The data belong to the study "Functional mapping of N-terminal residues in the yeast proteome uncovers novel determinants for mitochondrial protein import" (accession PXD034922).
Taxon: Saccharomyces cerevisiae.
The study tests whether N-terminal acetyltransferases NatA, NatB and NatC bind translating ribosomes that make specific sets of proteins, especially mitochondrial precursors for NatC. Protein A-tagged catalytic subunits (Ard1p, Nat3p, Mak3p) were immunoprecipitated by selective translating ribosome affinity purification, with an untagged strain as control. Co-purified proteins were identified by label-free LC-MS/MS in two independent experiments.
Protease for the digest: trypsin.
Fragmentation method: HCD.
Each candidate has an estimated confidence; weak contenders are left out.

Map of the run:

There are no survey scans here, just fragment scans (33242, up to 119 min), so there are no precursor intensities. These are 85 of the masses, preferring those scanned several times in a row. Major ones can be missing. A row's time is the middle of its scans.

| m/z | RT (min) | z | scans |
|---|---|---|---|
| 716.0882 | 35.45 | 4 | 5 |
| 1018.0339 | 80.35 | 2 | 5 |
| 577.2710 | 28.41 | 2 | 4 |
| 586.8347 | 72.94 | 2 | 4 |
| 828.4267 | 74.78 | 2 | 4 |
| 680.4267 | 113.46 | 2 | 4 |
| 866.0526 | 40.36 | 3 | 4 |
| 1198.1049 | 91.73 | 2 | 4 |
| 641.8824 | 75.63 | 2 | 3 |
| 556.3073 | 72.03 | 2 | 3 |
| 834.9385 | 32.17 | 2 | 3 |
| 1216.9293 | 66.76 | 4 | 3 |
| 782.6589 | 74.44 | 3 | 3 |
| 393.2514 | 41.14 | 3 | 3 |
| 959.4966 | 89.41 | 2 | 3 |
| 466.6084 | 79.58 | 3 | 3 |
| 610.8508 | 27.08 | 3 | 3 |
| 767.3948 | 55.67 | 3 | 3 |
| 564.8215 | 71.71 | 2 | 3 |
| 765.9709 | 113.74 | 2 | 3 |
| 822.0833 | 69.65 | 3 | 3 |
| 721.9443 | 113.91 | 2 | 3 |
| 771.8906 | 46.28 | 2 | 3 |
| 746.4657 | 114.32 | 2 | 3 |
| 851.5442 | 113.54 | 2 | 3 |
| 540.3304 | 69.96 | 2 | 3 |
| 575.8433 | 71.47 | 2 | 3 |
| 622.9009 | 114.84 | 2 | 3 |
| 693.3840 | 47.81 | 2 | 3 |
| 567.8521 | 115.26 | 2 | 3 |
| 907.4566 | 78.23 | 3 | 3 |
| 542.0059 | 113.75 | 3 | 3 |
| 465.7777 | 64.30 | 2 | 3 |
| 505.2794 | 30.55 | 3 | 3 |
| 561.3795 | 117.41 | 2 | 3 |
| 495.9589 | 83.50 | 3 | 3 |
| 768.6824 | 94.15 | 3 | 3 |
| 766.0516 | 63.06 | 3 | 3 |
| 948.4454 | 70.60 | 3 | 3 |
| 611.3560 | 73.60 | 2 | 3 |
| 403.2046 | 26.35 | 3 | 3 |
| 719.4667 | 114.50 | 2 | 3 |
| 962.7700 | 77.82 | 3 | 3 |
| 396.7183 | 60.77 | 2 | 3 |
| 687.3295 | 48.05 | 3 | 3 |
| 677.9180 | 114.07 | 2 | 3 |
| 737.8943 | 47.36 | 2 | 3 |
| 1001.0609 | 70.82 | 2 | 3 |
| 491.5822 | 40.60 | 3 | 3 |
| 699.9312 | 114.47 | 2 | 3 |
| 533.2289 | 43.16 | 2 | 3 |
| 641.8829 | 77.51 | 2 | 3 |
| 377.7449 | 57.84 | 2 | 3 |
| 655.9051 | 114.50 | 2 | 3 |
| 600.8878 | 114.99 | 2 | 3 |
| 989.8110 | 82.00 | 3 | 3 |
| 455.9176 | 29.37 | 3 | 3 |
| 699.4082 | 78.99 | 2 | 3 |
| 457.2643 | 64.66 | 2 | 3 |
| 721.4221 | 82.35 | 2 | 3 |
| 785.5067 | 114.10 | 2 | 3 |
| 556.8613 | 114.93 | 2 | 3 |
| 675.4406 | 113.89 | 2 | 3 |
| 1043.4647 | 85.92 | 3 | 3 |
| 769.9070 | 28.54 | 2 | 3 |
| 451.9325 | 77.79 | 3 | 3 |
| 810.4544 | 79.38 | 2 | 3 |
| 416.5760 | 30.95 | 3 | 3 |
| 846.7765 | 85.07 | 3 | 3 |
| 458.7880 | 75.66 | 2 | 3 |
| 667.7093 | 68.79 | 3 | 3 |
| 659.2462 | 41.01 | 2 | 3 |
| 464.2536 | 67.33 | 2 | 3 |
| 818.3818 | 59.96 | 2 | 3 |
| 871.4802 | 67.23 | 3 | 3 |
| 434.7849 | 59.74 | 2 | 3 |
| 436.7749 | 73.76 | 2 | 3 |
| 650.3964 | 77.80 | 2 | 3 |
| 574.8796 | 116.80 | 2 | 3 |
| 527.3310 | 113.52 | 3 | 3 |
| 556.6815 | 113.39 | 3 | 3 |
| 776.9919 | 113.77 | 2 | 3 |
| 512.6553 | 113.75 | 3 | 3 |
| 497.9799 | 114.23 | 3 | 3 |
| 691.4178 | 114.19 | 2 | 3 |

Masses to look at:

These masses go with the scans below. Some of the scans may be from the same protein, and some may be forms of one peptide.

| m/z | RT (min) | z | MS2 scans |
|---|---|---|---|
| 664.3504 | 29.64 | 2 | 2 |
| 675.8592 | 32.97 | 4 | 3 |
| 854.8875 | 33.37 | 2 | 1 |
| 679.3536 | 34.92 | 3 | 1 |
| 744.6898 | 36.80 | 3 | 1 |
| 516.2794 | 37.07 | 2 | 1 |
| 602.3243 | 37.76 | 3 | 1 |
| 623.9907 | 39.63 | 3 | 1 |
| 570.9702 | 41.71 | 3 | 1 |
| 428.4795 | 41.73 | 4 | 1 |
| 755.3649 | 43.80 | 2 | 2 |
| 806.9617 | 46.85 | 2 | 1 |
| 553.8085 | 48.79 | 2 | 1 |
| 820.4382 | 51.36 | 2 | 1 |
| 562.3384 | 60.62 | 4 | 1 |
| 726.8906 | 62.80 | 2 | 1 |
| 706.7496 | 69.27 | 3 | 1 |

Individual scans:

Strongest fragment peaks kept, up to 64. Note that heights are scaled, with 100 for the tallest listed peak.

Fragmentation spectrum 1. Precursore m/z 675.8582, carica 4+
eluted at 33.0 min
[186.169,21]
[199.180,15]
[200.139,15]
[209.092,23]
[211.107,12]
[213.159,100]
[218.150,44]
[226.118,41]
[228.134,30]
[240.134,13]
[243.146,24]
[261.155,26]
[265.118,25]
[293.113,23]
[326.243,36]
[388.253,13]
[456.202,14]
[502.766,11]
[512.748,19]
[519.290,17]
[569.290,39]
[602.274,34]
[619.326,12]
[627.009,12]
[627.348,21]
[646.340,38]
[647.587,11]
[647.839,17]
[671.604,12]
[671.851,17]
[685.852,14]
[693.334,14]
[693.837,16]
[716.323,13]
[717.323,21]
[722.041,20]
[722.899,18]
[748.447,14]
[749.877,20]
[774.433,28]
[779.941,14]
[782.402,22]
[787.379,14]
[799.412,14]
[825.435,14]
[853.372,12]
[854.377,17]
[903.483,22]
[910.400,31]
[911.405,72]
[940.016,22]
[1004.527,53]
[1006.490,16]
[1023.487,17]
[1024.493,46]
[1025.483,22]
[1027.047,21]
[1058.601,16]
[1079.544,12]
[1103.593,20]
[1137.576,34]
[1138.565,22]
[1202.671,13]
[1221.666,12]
Explained peaks: 218.150 -> y2 | 388.253 -> y4 | 646.340 -> y6 | 774.433 -> y7 | 903.483 -> y8 | 1004.527 -> y9 | 502.766 -> y9^2+ | 1103.593 -> y10 | 1202.671 -> y11 | 722.899 -> y13^2+ | 940.016 -> y17^2+ | 627.009 -> y17^3+ | 1027.047 -> y19^2+ | 782.402 -> y21^3+ | 647.587 -> y23^4+ | 228.134 -> b2 | 519.290 -> b4 | 1006.490 -> b9 | 693.334 -> b12^2+ | 749.877 -> b13^2+ | 799.412 -> b14^2+ | 211.107 -> b2-NH3 | 200.139 -> a2 | 671.604 -> parent-NH3^4+ | 627.348 -> y17^3+ 13C | 647.839 -> y23^4+ 13C | 671.851 -> parent-NH3^4+ 13C | 693.837 -> b12^2+ 13C
Peptide candidates: {"INKYESSPSHIELVVTEKEEAVAK": "99%"}
Source protein: Large ribosomal subunit protein uL22A (RPL17A, P05740) (or a close relative)

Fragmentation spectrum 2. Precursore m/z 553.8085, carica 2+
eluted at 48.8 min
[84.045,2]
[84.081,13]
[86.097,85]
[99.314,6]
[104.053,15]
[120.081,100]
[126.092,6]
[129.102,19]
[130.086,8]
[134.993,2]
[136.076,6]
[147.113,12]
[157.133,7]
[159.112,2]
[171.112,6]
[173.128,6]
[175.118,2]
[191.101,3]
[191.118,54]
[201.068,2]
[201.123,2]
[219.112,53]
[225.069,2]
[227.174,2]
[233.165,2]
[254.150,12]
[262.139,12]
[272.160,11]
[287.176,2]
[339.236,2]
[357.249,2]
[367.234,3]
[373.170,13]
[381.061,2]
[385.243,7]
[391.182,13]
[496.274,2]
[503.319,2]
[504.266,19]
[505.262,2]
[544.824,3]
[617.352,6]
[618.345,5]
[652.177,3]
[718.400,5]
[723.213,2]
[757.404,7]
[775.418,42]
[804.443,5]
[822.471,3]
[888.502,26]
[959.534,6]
Explained peaks: 147.113 -> y1 | 262.139 -> y2 | 391.182 -> y3 | 504.266 -> y4 | 617.352 -> y5 | 718.400 -> y6 | 775.418 -> y7 | 888.502 -> y8 | 959.534 -> y9 | 219.112 -> b2 | 129.102 -> y1-H2O | 130.086 -> y1-NH3 | 373.170 -> y3-H2O | 757.404 -> y7-H2O | 191.118 -> a2 | 171.112 -> internal IG | 227.174 -> internal II | 254.150 -> internal IGT-H2O | 272.160 -> internal IGT | 385.243 -> internal IGTI | 84.045 -> imm. E-H2O | 84.081 -> imm. K-NH3 | 86.097 -> imm. L/I | 120.081 -> imm. F
Peptide candidates: {"FAIGTIIEDK": "99%"}
Source protein: rRNA-processing protein FCF2 (FCF2, Q12035)

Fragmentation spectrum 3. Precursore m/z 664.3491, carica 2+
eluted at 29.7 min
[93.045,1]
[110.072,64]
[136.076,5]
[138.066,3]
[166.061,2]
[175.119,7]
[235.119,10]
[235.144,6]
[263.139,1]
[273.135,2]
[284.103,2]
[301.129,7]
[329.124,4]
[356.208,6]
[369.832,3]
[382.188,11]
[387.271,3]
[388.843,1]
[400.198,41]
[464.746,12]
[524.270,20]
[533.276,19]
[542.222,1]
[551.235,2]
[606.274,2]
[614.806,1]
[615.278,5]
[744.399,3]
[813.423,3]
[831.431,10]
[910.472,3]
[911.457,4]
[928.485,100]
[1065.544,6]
Explained peaks: 175.119 -> y1 | 387.271 -> y3 | 744.399 -> y6 | 831.431 -> y7 | 928.485 -> y8 | 464.746 -> y8^2+ | 1065.544 -> y9 | 533.276 -> y9^2+ | 614.806 -> y10^2+ | 263.139 -> b2 | 400.198 -> b3 | 813.423 -> y7-H2O | 910.472 -> y8-H2O | 911.457 -> y8-NH3 | 524.270 -> y9-H2O^2+ | 382.188 -> b3-H2O | 235.144 -> a2 | 235.119 -> internal HP | 273.135 -> internal YH-CO | 301.129 -> internal YH | 542.222 -> internal PSNNE | 110.072 -> imm. H | 136.076 -> imm. Y
Peptide candidates: {"VYHPSNNELVR": "90%"}
Source protein: Small ribosomal subunit protein eS8A (RPS8A, P0CX39)

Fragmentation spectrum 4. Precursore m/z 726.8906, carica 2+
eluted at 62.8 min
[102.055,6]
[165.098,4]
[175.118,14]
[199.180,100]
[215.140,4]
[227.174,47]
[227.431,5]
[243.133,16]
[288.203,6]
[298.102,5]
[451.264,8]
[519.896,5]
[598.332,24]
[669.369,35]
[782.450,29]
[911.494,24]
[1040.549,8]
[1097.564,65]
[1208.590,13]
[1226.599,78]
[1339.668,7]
Explained peaks: 175.118 -> y1 | 288.203 -> y2 | 451.264 -> y3 | 598.332 -> y4 | 669.369 -> y5 | 782.450 -> y6 | 911.494 -> y7 | 1097.564 -> y9 | 1226.599 -> y10 | 227.174 -> b2 | 1208.590 -> y10-H2O | 199.180 -> a2 | 243.133 -> internal LE | 102.055 -> imm. E
Peptide candidates: {"ILEGEELAFYLR": "99%"}
Source protein: Small ribosomal subunit protein eS8A (RPS8A, P0CX39)

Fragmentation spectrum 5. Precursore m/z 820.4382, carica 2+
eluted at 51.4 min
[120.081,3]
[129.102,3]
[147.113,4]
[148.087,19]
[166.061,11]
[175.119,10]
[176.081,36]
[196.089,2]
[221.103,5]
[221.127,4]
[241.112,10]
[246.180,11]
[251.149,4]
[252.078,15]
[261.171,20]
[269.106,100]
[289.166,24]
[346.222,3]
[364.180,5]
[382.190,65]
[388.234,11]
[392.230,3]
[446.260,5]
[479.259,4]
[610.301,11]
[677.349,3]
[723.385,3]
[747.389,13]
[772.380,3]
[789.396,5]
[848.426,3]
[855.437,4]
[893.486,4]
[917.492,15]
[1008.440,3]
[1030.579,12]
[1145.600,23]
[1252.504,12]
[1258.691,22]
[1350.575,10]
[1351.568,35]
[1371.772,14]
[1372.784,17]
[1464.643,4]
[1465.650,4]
Explained peaks: 147.113 -> y1 | 246.180 -> y2 | 446.260 -> y4 | 747.389 -> y7 | 917.492 -> y9 | 1030.579 -> y10 | 1145.600 -> y11 | 1258.691 -> y12 | 1371.772 -> y13 | 269.106 -> b2 | 382.190 -> b3 | 610.301 -> b5 | 723.385 -> b6 | 893.486 -> b8 | 129.102 -> y1-H2O | 364.180 -> b3-H2O | 241.112 -> a2 | 251.149 -> internal HL | 479.259 -> internal HLID | 1372.784 -> y13 13C
Peptide candidates: {"MHLIDLGIATEAEVK": "99%"}
Source protein: Pyruvate dehydrogenase E1 component subunit alpha, mitochondrial (PDA1, P16387)

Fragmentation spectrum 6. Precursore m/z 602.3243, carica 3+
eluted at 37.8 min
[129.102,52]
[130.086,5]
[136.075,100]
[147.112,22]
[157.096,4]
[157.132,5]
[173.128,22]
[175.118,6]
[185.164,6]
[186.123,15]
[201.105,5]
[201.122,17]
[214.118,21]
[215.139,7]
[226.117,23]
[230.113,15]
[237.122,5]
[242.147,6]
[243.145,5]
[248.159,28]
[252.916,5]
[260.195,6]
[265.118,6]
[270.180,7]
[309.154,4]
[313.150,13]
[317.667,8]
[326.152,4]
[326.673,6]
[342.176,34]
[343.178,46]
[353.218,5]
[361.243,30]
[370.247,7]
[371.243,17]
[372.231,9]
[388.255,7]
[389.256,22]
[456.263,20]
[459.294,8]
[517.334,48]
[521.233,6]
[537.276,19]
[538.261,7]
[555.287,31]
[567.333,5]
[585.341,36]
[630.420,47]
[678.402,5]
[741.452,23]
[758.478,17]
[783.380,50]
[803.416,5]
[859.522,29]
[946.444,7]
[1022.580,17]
Explained peaks: 147.112 -> y1 | 248.159 -> y2 | 361.243 -> y3 | 517.334 -> y5 | 630.420 -> y6 | 758.478 -> y7 | 859.522 -> y8 | 1022.580 -> y9 | 243.145 -> b2 | 555.287 -> b5 | 326.673 -> b6^2+ | 783.380 -> b7 | 946.444 -> b8 | 129.102 -> y1-H2O | 130.086 -> y1-NH3 | 741.452 -> y7-NH3 | 226.117 -> b2-NH3 | 537.276 -> b5-H2O | 538.261 -> b5-NH3 | 317.667 -> b6-H2O^2+ | 157.096 -> internal GV | 215.139 -> internal LT | 230.113 -> internal TQ | 237.122 -> internal YT-CO | 242.147 -> internal QL | 265.118 -> internal YT | 270.180 -> internal LGV | 313.150 -> internal PQS | 136.075 -> imm. Y
Peptide candidates: {"KNPQSPMYTQLGVLTK": "99%"}
Source protein: Ribosome biogenesis protein NSA2 (NSA2, P40078)

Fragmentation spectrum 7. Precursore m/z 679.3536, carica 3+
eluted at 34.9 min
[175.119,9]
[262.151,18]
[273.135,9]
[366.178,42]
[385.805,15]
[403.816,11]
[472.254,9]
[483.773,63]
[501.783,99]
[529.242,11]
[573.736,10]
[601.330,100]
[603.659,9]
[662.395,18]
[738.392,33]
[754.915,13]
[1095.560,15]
Explained peaks: 175.119 -> y1 | 262.151 -> y2 | 601.330 -> y5 | 738.392 -> y6 | 1095.560 -> y9 | 366.178 -> b3 | 529.242 -> b4
Peptide candidates: {"LDHYVSLITQQHPIESR": "90%"}
Source protein: RQC trigger complex helicase SLH1 (SLH1, P53327)

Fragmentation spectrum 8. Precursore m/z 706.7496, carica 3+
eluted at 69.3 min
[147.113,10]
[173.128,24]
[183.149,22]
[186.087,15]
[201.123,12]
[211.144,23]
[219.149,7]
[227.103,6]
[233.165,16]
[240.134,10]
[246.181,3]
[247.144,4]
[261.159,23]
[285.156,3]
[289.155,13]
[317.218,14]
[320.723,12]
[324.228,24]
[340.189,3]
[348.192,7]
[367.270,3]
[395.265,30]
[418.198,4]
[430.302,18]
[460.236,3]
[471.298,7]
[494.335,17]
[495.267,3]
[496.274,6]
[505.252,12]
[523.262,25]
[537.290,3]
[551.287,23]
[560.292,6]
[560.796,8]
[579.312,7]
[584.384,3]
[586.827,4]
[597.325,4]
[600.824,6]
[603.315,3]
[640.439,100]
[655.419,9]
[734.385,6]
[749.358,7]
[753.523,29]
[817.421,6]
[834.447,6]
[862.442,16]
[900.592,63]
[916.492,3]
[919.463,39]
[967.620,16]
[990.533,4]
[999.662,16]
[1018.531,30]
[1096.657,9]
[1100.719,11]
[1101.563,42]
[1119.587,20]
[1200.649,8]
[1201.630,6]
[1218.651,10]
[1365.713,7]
Explained peaks: 147.113 -> y1 | 246.181 -> y2 | 317.218 -> y3 | 430.302 -> y4 | 640.439 -> y6 | 320.723 -> y6^2+ | 753.523 -> y7 | 900.592 -> y8 | 999.662 -> y9 | 186.087 -> b2 | 285.156 -> b3 | 523.262 -> b5 | 749.358 -> b7 | 862.442 -> b8 | 919.463 -> b9 | 460.236 -> b9^2+ | 1018.531 -> b10 | 1119.587 -> b11 | 560.292 -> b11^2+ | 1218.651 -> b12 | 1365.713 -> b13 | 505.252 -> b5-H2O | 1101.563 -> b11-H2O | 551.287 -> b11-H2O^2+ | 1201.630 -> b12-NH3 | 600.824 -> b12-H2O^2+ | 495.267 -> a5 | 834.447 -> a8 | 990.533 -> a10 | 173.128 -> internal VT-CO | 183.149 -> internal LP-CO | 201.123 -> internal VT | 211.144 -> internal LP | 219.149 -> internal VF-CO | 227.103 -> internal PE | 233.165 -> internal FL-CO | 247.144 -> internal VF | 261.159 -> internal FL | 324.228 -> internal LPI | 340.189 -> internal PEL | 348.192 -> internal TVF | 395.265 -> internal PILA | 471.298 -> internal FLPI | 494.335 -> internal PILAV | 496.274 -> internal PELGV | 597.325 -> internal PELGVT | 560.796 -> b11^2+ 13C
Peptide candidates: {"ANVTHPELGVTVFLPILAVK": "99%"}
Source protein: Ribosome biogenesis protein NSA2 (NSA2, P40078)

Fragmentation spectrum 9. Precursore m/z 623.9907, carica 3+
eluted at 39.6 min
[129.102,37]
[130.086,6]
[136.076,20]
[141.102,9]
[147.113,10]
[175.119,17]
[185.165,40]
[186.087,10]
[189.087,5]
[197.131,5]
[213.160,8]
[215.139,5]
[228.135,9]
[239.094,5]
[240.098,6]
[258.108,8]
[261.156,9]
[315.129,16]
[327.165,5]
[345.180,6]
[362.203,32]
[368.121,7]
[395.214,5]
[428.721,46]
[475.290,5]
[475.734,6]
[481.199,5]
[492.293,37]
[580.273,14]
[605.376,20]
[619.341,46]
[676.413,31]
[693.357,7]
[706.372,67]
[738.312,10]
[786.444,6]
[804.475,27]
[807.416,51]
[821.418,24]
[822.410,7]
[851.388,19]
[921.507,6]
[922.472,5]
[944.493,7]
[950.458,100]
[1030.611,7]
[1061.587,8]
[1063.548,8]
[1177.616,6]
Explained peaks: 147.113 -> y1 | 261.156 -> y2 | 362.203 -> y3 | 475.290 -> y4 | 619.341 -> y6 | 706.372 -> y7 | 807.416 -> y8 | 1177.616 -> y12 | 213.160 -> b2 | 580.273 -> b5 | 693.357 -> b6 | 821.418 -> b8 | 950.458 -> b9 | 475.734 -> b9^2+ | 1063.548 -> b10 | 129.102 -> y1-H2O | 130.086 -> y1-NH3 | 345.180 -> y3-NH3 | 185.165 -> a2 | 189.087 -> internal TS | 197.131 -> internal IT-H2O | 215.139 -> internal IT | 240.098 -> internal GAE-H2O | 258.108 -> internal GAE | 368.121 -> internal DDH
Peptide candidates: {"VLDDHLGAEITSGSITNK": "99%"}
Source protein: RQC trigger complex helicase SLH1 (SLH1, P53327)
Likely also present: ANEQQAIGFLR, charge 2, m/z 623.83; its peaks: 175.119 -> y1 | 186.087 -> b2 | 315.129 -> b3 | 492.293 -> y4 | 605.376 -> y5 | 676.413 -> y6 | 804.475 -> y7

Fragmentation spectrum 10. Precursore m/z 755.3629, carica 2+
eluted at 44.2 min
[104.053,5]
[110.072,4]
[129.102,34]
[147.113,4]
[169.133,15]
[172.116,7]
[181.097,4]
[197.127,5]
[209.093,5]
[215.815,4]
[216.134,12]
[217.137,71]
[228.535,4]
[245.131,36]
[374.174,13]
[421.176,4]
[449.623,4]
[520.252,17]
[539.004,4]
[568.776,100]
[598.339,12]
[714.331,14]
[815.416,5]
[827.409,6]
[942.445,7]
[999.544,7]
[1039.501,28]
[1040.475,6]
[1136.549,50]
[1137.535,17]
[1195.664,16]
Explained peaks: 147.113 -> y1 | 714.331 -> y6 | 827.409 -> y7 | 942.445 -> y8 | 1039.501 -> y9 | 520.252 -> y9^2+ | 1136.549 -> y10 | 568.776 -> y10^2+ | 245.131 -> b2 | 374.174 -> b3 | 129.102 -> y1-H2O | 216.134 -> y2-H2O | 217.137 -> a2 | 104.053 -> imm. M
Peptide candidates: {"MLEPPDLSYETSK": "99%"}
Source protein: Pyruvate dehydrogenase E1 component subunit alpha, mitochondrial (PDA1, P16387)

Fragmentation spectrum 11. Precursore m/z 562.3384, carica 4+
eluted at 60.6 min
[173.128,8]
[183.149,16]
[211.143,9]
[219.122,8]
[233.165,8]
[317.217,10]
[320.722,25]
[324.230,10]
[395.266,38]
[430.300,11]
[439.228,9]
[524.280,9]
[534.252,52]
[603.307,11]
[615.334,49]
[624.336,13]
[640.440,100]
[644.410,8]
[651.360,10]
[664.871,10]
Relative to scan 8, this peptide measures about 128.10 Da heavier. Recurring here: scan 8's y3, y4, y6 and y6^2+. Shifted by that mass, divided by the ion's charge: that scan's b5 to 651.360 (b6 here), b9^2+ to 524.280 (b10^2+ here), b11^2+ to 624.336 (b12^2+ here).
Explained peaks: 317.217 -> y3 | 430.300 -> y4 | 640.440 -> y6 | 320.722 -> y6^2+ | 651.360 -> b6 | 439.228 -> b8^2+ | 524.280 -> b10^2+ | 624.336 -> b12^2+ | 615.334 -> b12-H2O^2+ | 664.871 -> b13-H2O^2+ | 183.149 -> internal LP-CO | 211.143 -> internal LP | 324.230 -> internal LPI | 395.266 -> internal PILA
Peptide candidates: {"KANVTHPELGVTVFLPILAVK": "90%"}
Source protein: Ribosome biogenesis protein NSA2 (NSA2, P40078)

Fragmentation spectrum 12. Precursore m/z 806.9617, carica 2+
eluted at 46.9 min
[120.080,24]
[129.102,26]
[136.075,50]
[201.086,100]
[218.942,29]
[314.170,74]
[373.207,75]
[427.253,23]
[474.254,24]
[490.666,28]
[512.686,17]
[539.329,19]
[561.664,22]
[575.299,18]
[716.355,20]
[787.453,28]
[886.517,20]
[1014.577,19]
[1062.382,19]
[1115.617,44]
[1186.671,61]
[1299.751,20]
Explained peaks: 373.207 -> y3 | 474.254 -> y4 | 575.299 -> y5 | 787.453 -> y7 | 886.517 -> y8 | 1014.577 -> y9 | 1115.617 -> y10 | 1186.671 -> y11 | 1299.751 -> y12 | 201.086 -> b2 | 314.170 -> b3 | 427.253 -> b4 | 129.102 -> y1-H2O
Peptide candidates: {"AEILATQVIVTTPEK": "99%"}
Source protein: RQC trigger complex helicase SLH1 (SLH1, P53327)

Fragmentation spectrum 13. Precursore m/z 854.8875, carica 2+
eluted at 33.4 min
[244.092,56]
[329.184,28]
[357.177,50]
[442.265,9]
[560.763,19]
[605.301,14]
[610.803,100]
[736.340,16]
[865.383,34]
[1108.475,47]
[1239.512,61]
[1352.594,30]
Explained peaks: 605.301 -> y5 | 736.340 -> y6 | 865.383 -> y7 | 1108.475 -> y9 | 1239.512 -> y10 | 1352.594 -> y11 | 244.092 -> b3 | 357.177 -> b4 | 329.184 -> a4
Peptide candidates: {"GGEIIMNEEMSQQSR": "99%"}
Source protein: RQC trigger complex helicase SLH1 (SLH1, P53327)

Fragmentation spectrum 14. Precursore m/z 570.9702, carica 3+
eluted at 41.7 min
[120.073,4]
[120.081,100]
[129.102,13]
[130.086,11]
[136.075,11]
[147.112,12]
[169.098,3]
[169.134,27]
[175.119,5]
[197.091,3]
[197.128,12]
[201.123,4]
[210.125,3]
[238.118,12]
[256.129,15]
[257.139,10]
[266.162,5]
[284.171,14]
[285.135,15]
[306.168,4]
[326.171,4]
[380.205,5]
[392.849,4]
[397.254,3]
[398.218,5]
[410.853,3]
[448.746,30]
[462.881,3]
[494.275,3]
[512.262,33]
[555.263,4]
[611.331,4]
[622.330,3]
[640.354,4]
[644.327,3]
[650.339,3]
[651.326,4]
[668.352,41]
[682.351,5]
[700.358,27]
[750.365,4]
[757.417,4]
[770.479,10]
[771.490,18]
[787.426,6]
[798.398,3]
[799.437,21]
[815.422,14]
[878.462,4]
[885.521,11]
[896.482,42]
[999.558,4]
Explained peaks: 147.112 -> y1 | 284.171 -> y2 | 397.254 -> y3 | 700.358 -> y6 | 799.437 -> y7 | 896.482 -> y8 | 448.746 -> y8^2+ | 787.426 -> y14^2+ | 285.135 -> b2 | 398.218 -> b3 | 512.262 -> b4 | 611.331 -> b5 | 306.168 -> b5^2+ | 668.352 -> b6 | 815.422 -> b7 | 129.102 -> y1-H2O | 130.086 -> y1-NH3 | 266.162 -> y2-H2O | 682.351 -> y6-H2O | 878.462 -> y8-H2O | 380.205 -> b3-H2O | 650.339 -> b6-H2O | 651.326 -> b6-NH3 | 326.171 -> b6-NH3^2+ | 798.398 -> b7-NH3 | 257.139 -> a2 | 640.354 -> a6 | 169.134 -> internal PV-CO | 197.128 -> internal PV | 201.123 -> internal SL | 120.081 -> imm. F
Peptide candidates: {"HFLNVGFPVESSLHK": "99%"}
Source protein: RQC trigger complex helicase SLH1 (SLH1, P53327)

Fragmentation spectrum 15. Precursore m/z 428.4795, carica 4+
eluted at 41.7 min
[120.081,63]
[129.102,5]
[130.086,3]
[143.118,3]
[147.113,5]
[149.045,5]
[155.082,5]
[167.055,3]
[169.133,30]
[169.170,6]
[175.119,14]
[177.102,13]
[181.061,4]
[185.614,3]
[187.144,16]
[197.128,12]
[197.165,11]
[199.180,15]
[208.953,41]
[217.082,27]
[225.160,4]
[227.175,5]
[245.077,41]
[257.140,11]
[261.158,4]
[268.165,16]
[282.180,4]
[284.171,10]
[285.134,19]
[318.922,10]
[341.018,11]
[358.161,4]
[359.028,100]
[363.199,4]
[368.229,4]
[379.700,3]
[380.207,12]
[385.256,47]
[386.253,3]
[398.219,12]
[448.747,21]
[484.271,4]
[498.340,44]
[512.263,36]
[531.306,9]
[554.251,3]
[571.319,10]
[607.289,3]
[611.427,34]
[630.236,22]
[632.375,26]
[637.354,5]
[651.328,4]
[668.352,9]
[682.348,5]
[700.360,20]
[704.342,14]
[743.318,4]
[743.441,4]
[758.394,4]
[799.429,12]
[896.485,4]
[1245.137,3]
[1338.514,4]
Same neutral mass as scan 14, in a different charge state and at about the same time. Recurring here: scan 14's b4, b6, y1, y2, y6, y7, y8 and y8^2+.
Explained peaks: 147.113 -> y1 | 284.171 -> y2 | 571.319 -> y5 | 700.360 -> y6 | 799.429 -> y7 | 896.485 -> y8 | 448.747 -> y8^2+ | 285.134 -> b2 | 398.219 -> b3 | 512.263 -> b4 | 668.352 -> b6 | 129.102 -> y1-H2O | 130.086 -> y1-NH3 | 682.348 -> y6-H2O | 380.207 -> b3-H2O | 651.328 -> b6-NH3 | 257.140 -> a2 | 120.081 -> imm. F
Peptide candidates: {"HFLNVGFPVESSLHK": "99%"}
Source protein: RQC trigger complex helicase SLH1 (SLH1, P53327)

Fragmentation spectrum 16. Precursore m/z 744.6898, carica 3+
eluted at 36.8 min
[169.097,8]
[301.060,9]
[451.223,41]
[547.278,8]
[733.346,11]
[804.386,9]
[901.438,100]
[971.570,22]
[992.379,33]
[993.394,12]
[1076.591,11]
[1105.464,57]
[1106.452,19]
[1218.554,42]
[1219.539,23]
Explained peaks: 733.346 -> y7 | 804.386 -> y8 | 901.438 -> y9 | 451.223 -> y9^2+ | 992.379 -> b8 | 1105.464 -> b9 | 1218.554 -> b10 | 169.097 -> internal PA
Peptide candidates: {"MSYNTHEEIIIPAADQASNK": "90%"}
Source protein: RQC trigger complex helicase SLH1 (SLH1, P53327)

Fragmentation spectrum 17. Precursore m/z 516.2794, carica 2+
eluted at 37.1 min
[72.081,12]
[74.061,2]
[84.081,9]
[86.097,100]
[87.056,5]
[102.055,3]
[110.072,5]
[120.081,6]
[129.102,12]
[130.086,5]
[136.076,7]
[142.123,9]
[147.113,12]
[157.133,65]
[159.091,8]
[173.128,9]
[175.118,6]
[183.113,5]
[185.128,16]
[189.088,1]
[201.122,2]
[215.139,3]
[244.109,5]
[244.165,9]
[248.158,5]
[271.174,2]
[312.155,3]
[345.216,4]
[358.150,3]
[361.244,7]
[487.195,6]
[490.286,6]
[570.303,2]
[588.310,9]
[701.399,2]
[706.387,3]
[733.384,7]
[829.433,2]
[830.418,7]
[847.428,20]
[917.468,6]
Explained peaks: 147.113 -> y1 | 248.158 -> y2 | 361.244 -> y3 | 490.286 -> y4 | 733.384 -> y6 | 847.428 -> y7 | 185.128 -> b2 | 129.102 -> y1-H2O | 130.086 -> y1-NH3 | 157.133 -> a2 | 271.174 -> a3 | 215.139 -> internal LT | 244.109 -> internal GW | 358.150 -> internal NGW | 487.195 -> internal NGWE | 74.061 -> imm. T | 84.081 -> imm. K-NH3 | 86.097 -> imm. L/I | 87.056 -> imm. N | 102.055 -> imm. E | 159.091 -> imm. W
Peptide candidates: {"AINGWELTK": "99%"}
Source protein: Large ribosomal subunit protein uL22A (RPL17A, P05740) (or a close relative)

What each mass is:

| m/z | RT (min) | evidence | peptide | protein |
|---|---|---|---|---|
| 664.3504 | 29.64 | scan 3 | VYHPSNNELVR | RPS8A |
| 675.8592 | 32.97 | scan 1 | INKYESSPSHIELVVTEKEEAVAK | RPL17A (or a close relative) |
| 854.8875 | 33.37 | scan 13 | GGEIIMNEEMSQQSR | SLH1 |
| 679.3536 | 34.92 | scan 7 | LDHYVSLITQQHPIESR | SLH1 |
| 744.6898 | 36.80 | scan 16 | MSYNTHEEIIIPAADQASNK | SLH1 |
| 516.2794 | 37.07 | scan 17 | AINGWELTK | RPL17A (or a close relative) |
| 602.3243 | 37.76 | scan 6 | KNPQSPMYTQLGVLTK | NSA2 |
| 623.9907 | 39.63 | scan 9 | VLDDHLGAEITSGSITNK | SLH1 |
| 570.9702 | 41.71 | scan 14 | HFLNVGFPVESSLHK | SLH1 |
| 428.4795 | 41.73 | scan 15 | HFLNVGFPVESSLHK | SLH1 |
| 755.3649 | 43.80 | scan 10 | MLEPPDLSYETSK | PDA1 |
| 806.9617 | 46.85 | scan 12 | AEILATQVIVTTPEK | SLH1 |
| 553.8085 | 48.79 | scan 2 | FAIGTIIEDK | FCF2 |
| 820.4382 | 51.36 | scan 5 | MHLIDLGIATEAEVK | PDA1 |
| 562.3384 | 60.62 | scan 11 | KANVTHPELGVTVFLPILAVK | NSA2 |
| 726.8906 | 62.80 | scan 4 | ILEGEELAFYLR | RPS8A |
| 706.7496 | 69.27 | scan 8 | ANVTHPELGVTVFLPILAVK | NSA2 |

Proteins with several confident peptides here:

- Scans 1 and 17: 2 peptides of Large ribosomal subunit protein uL22A (RPL17A, P05740). These scans cover residues 35-43 and 136-159 of its 184 residues. Each could also come from a close relative.
- Scans 3 and 4: 2 peptides of Small ribosomal subunit protein eS8A (RPS8A, P0CX39). These scans cover residues 82-92 and 183-194 of its 200 residues.
- Scans 5 and 10: 2 peptides of Pyruvate dehydrogenase E1 component subunit alpha, mitochondrial (PDA1, P16387). These scans cover residues 66-78 and 342-356 of its 420 residues.
- Scans 6, 8 and 11: 3 peptides of Ribosome biogenesis protein NSA2 (NSA2, P40078). These scans cover residues 181-217 of its 261 residues.
- Scans 7, 9, 12, 13, 14, 15 and 16: 6 peptides of RQC trigger complex helicase SLH1 (SLH1, P53327). These scans cover residues 243-262, 389-403, 690-706, 1530-1562 and 1676-1690 of its 1967 residues.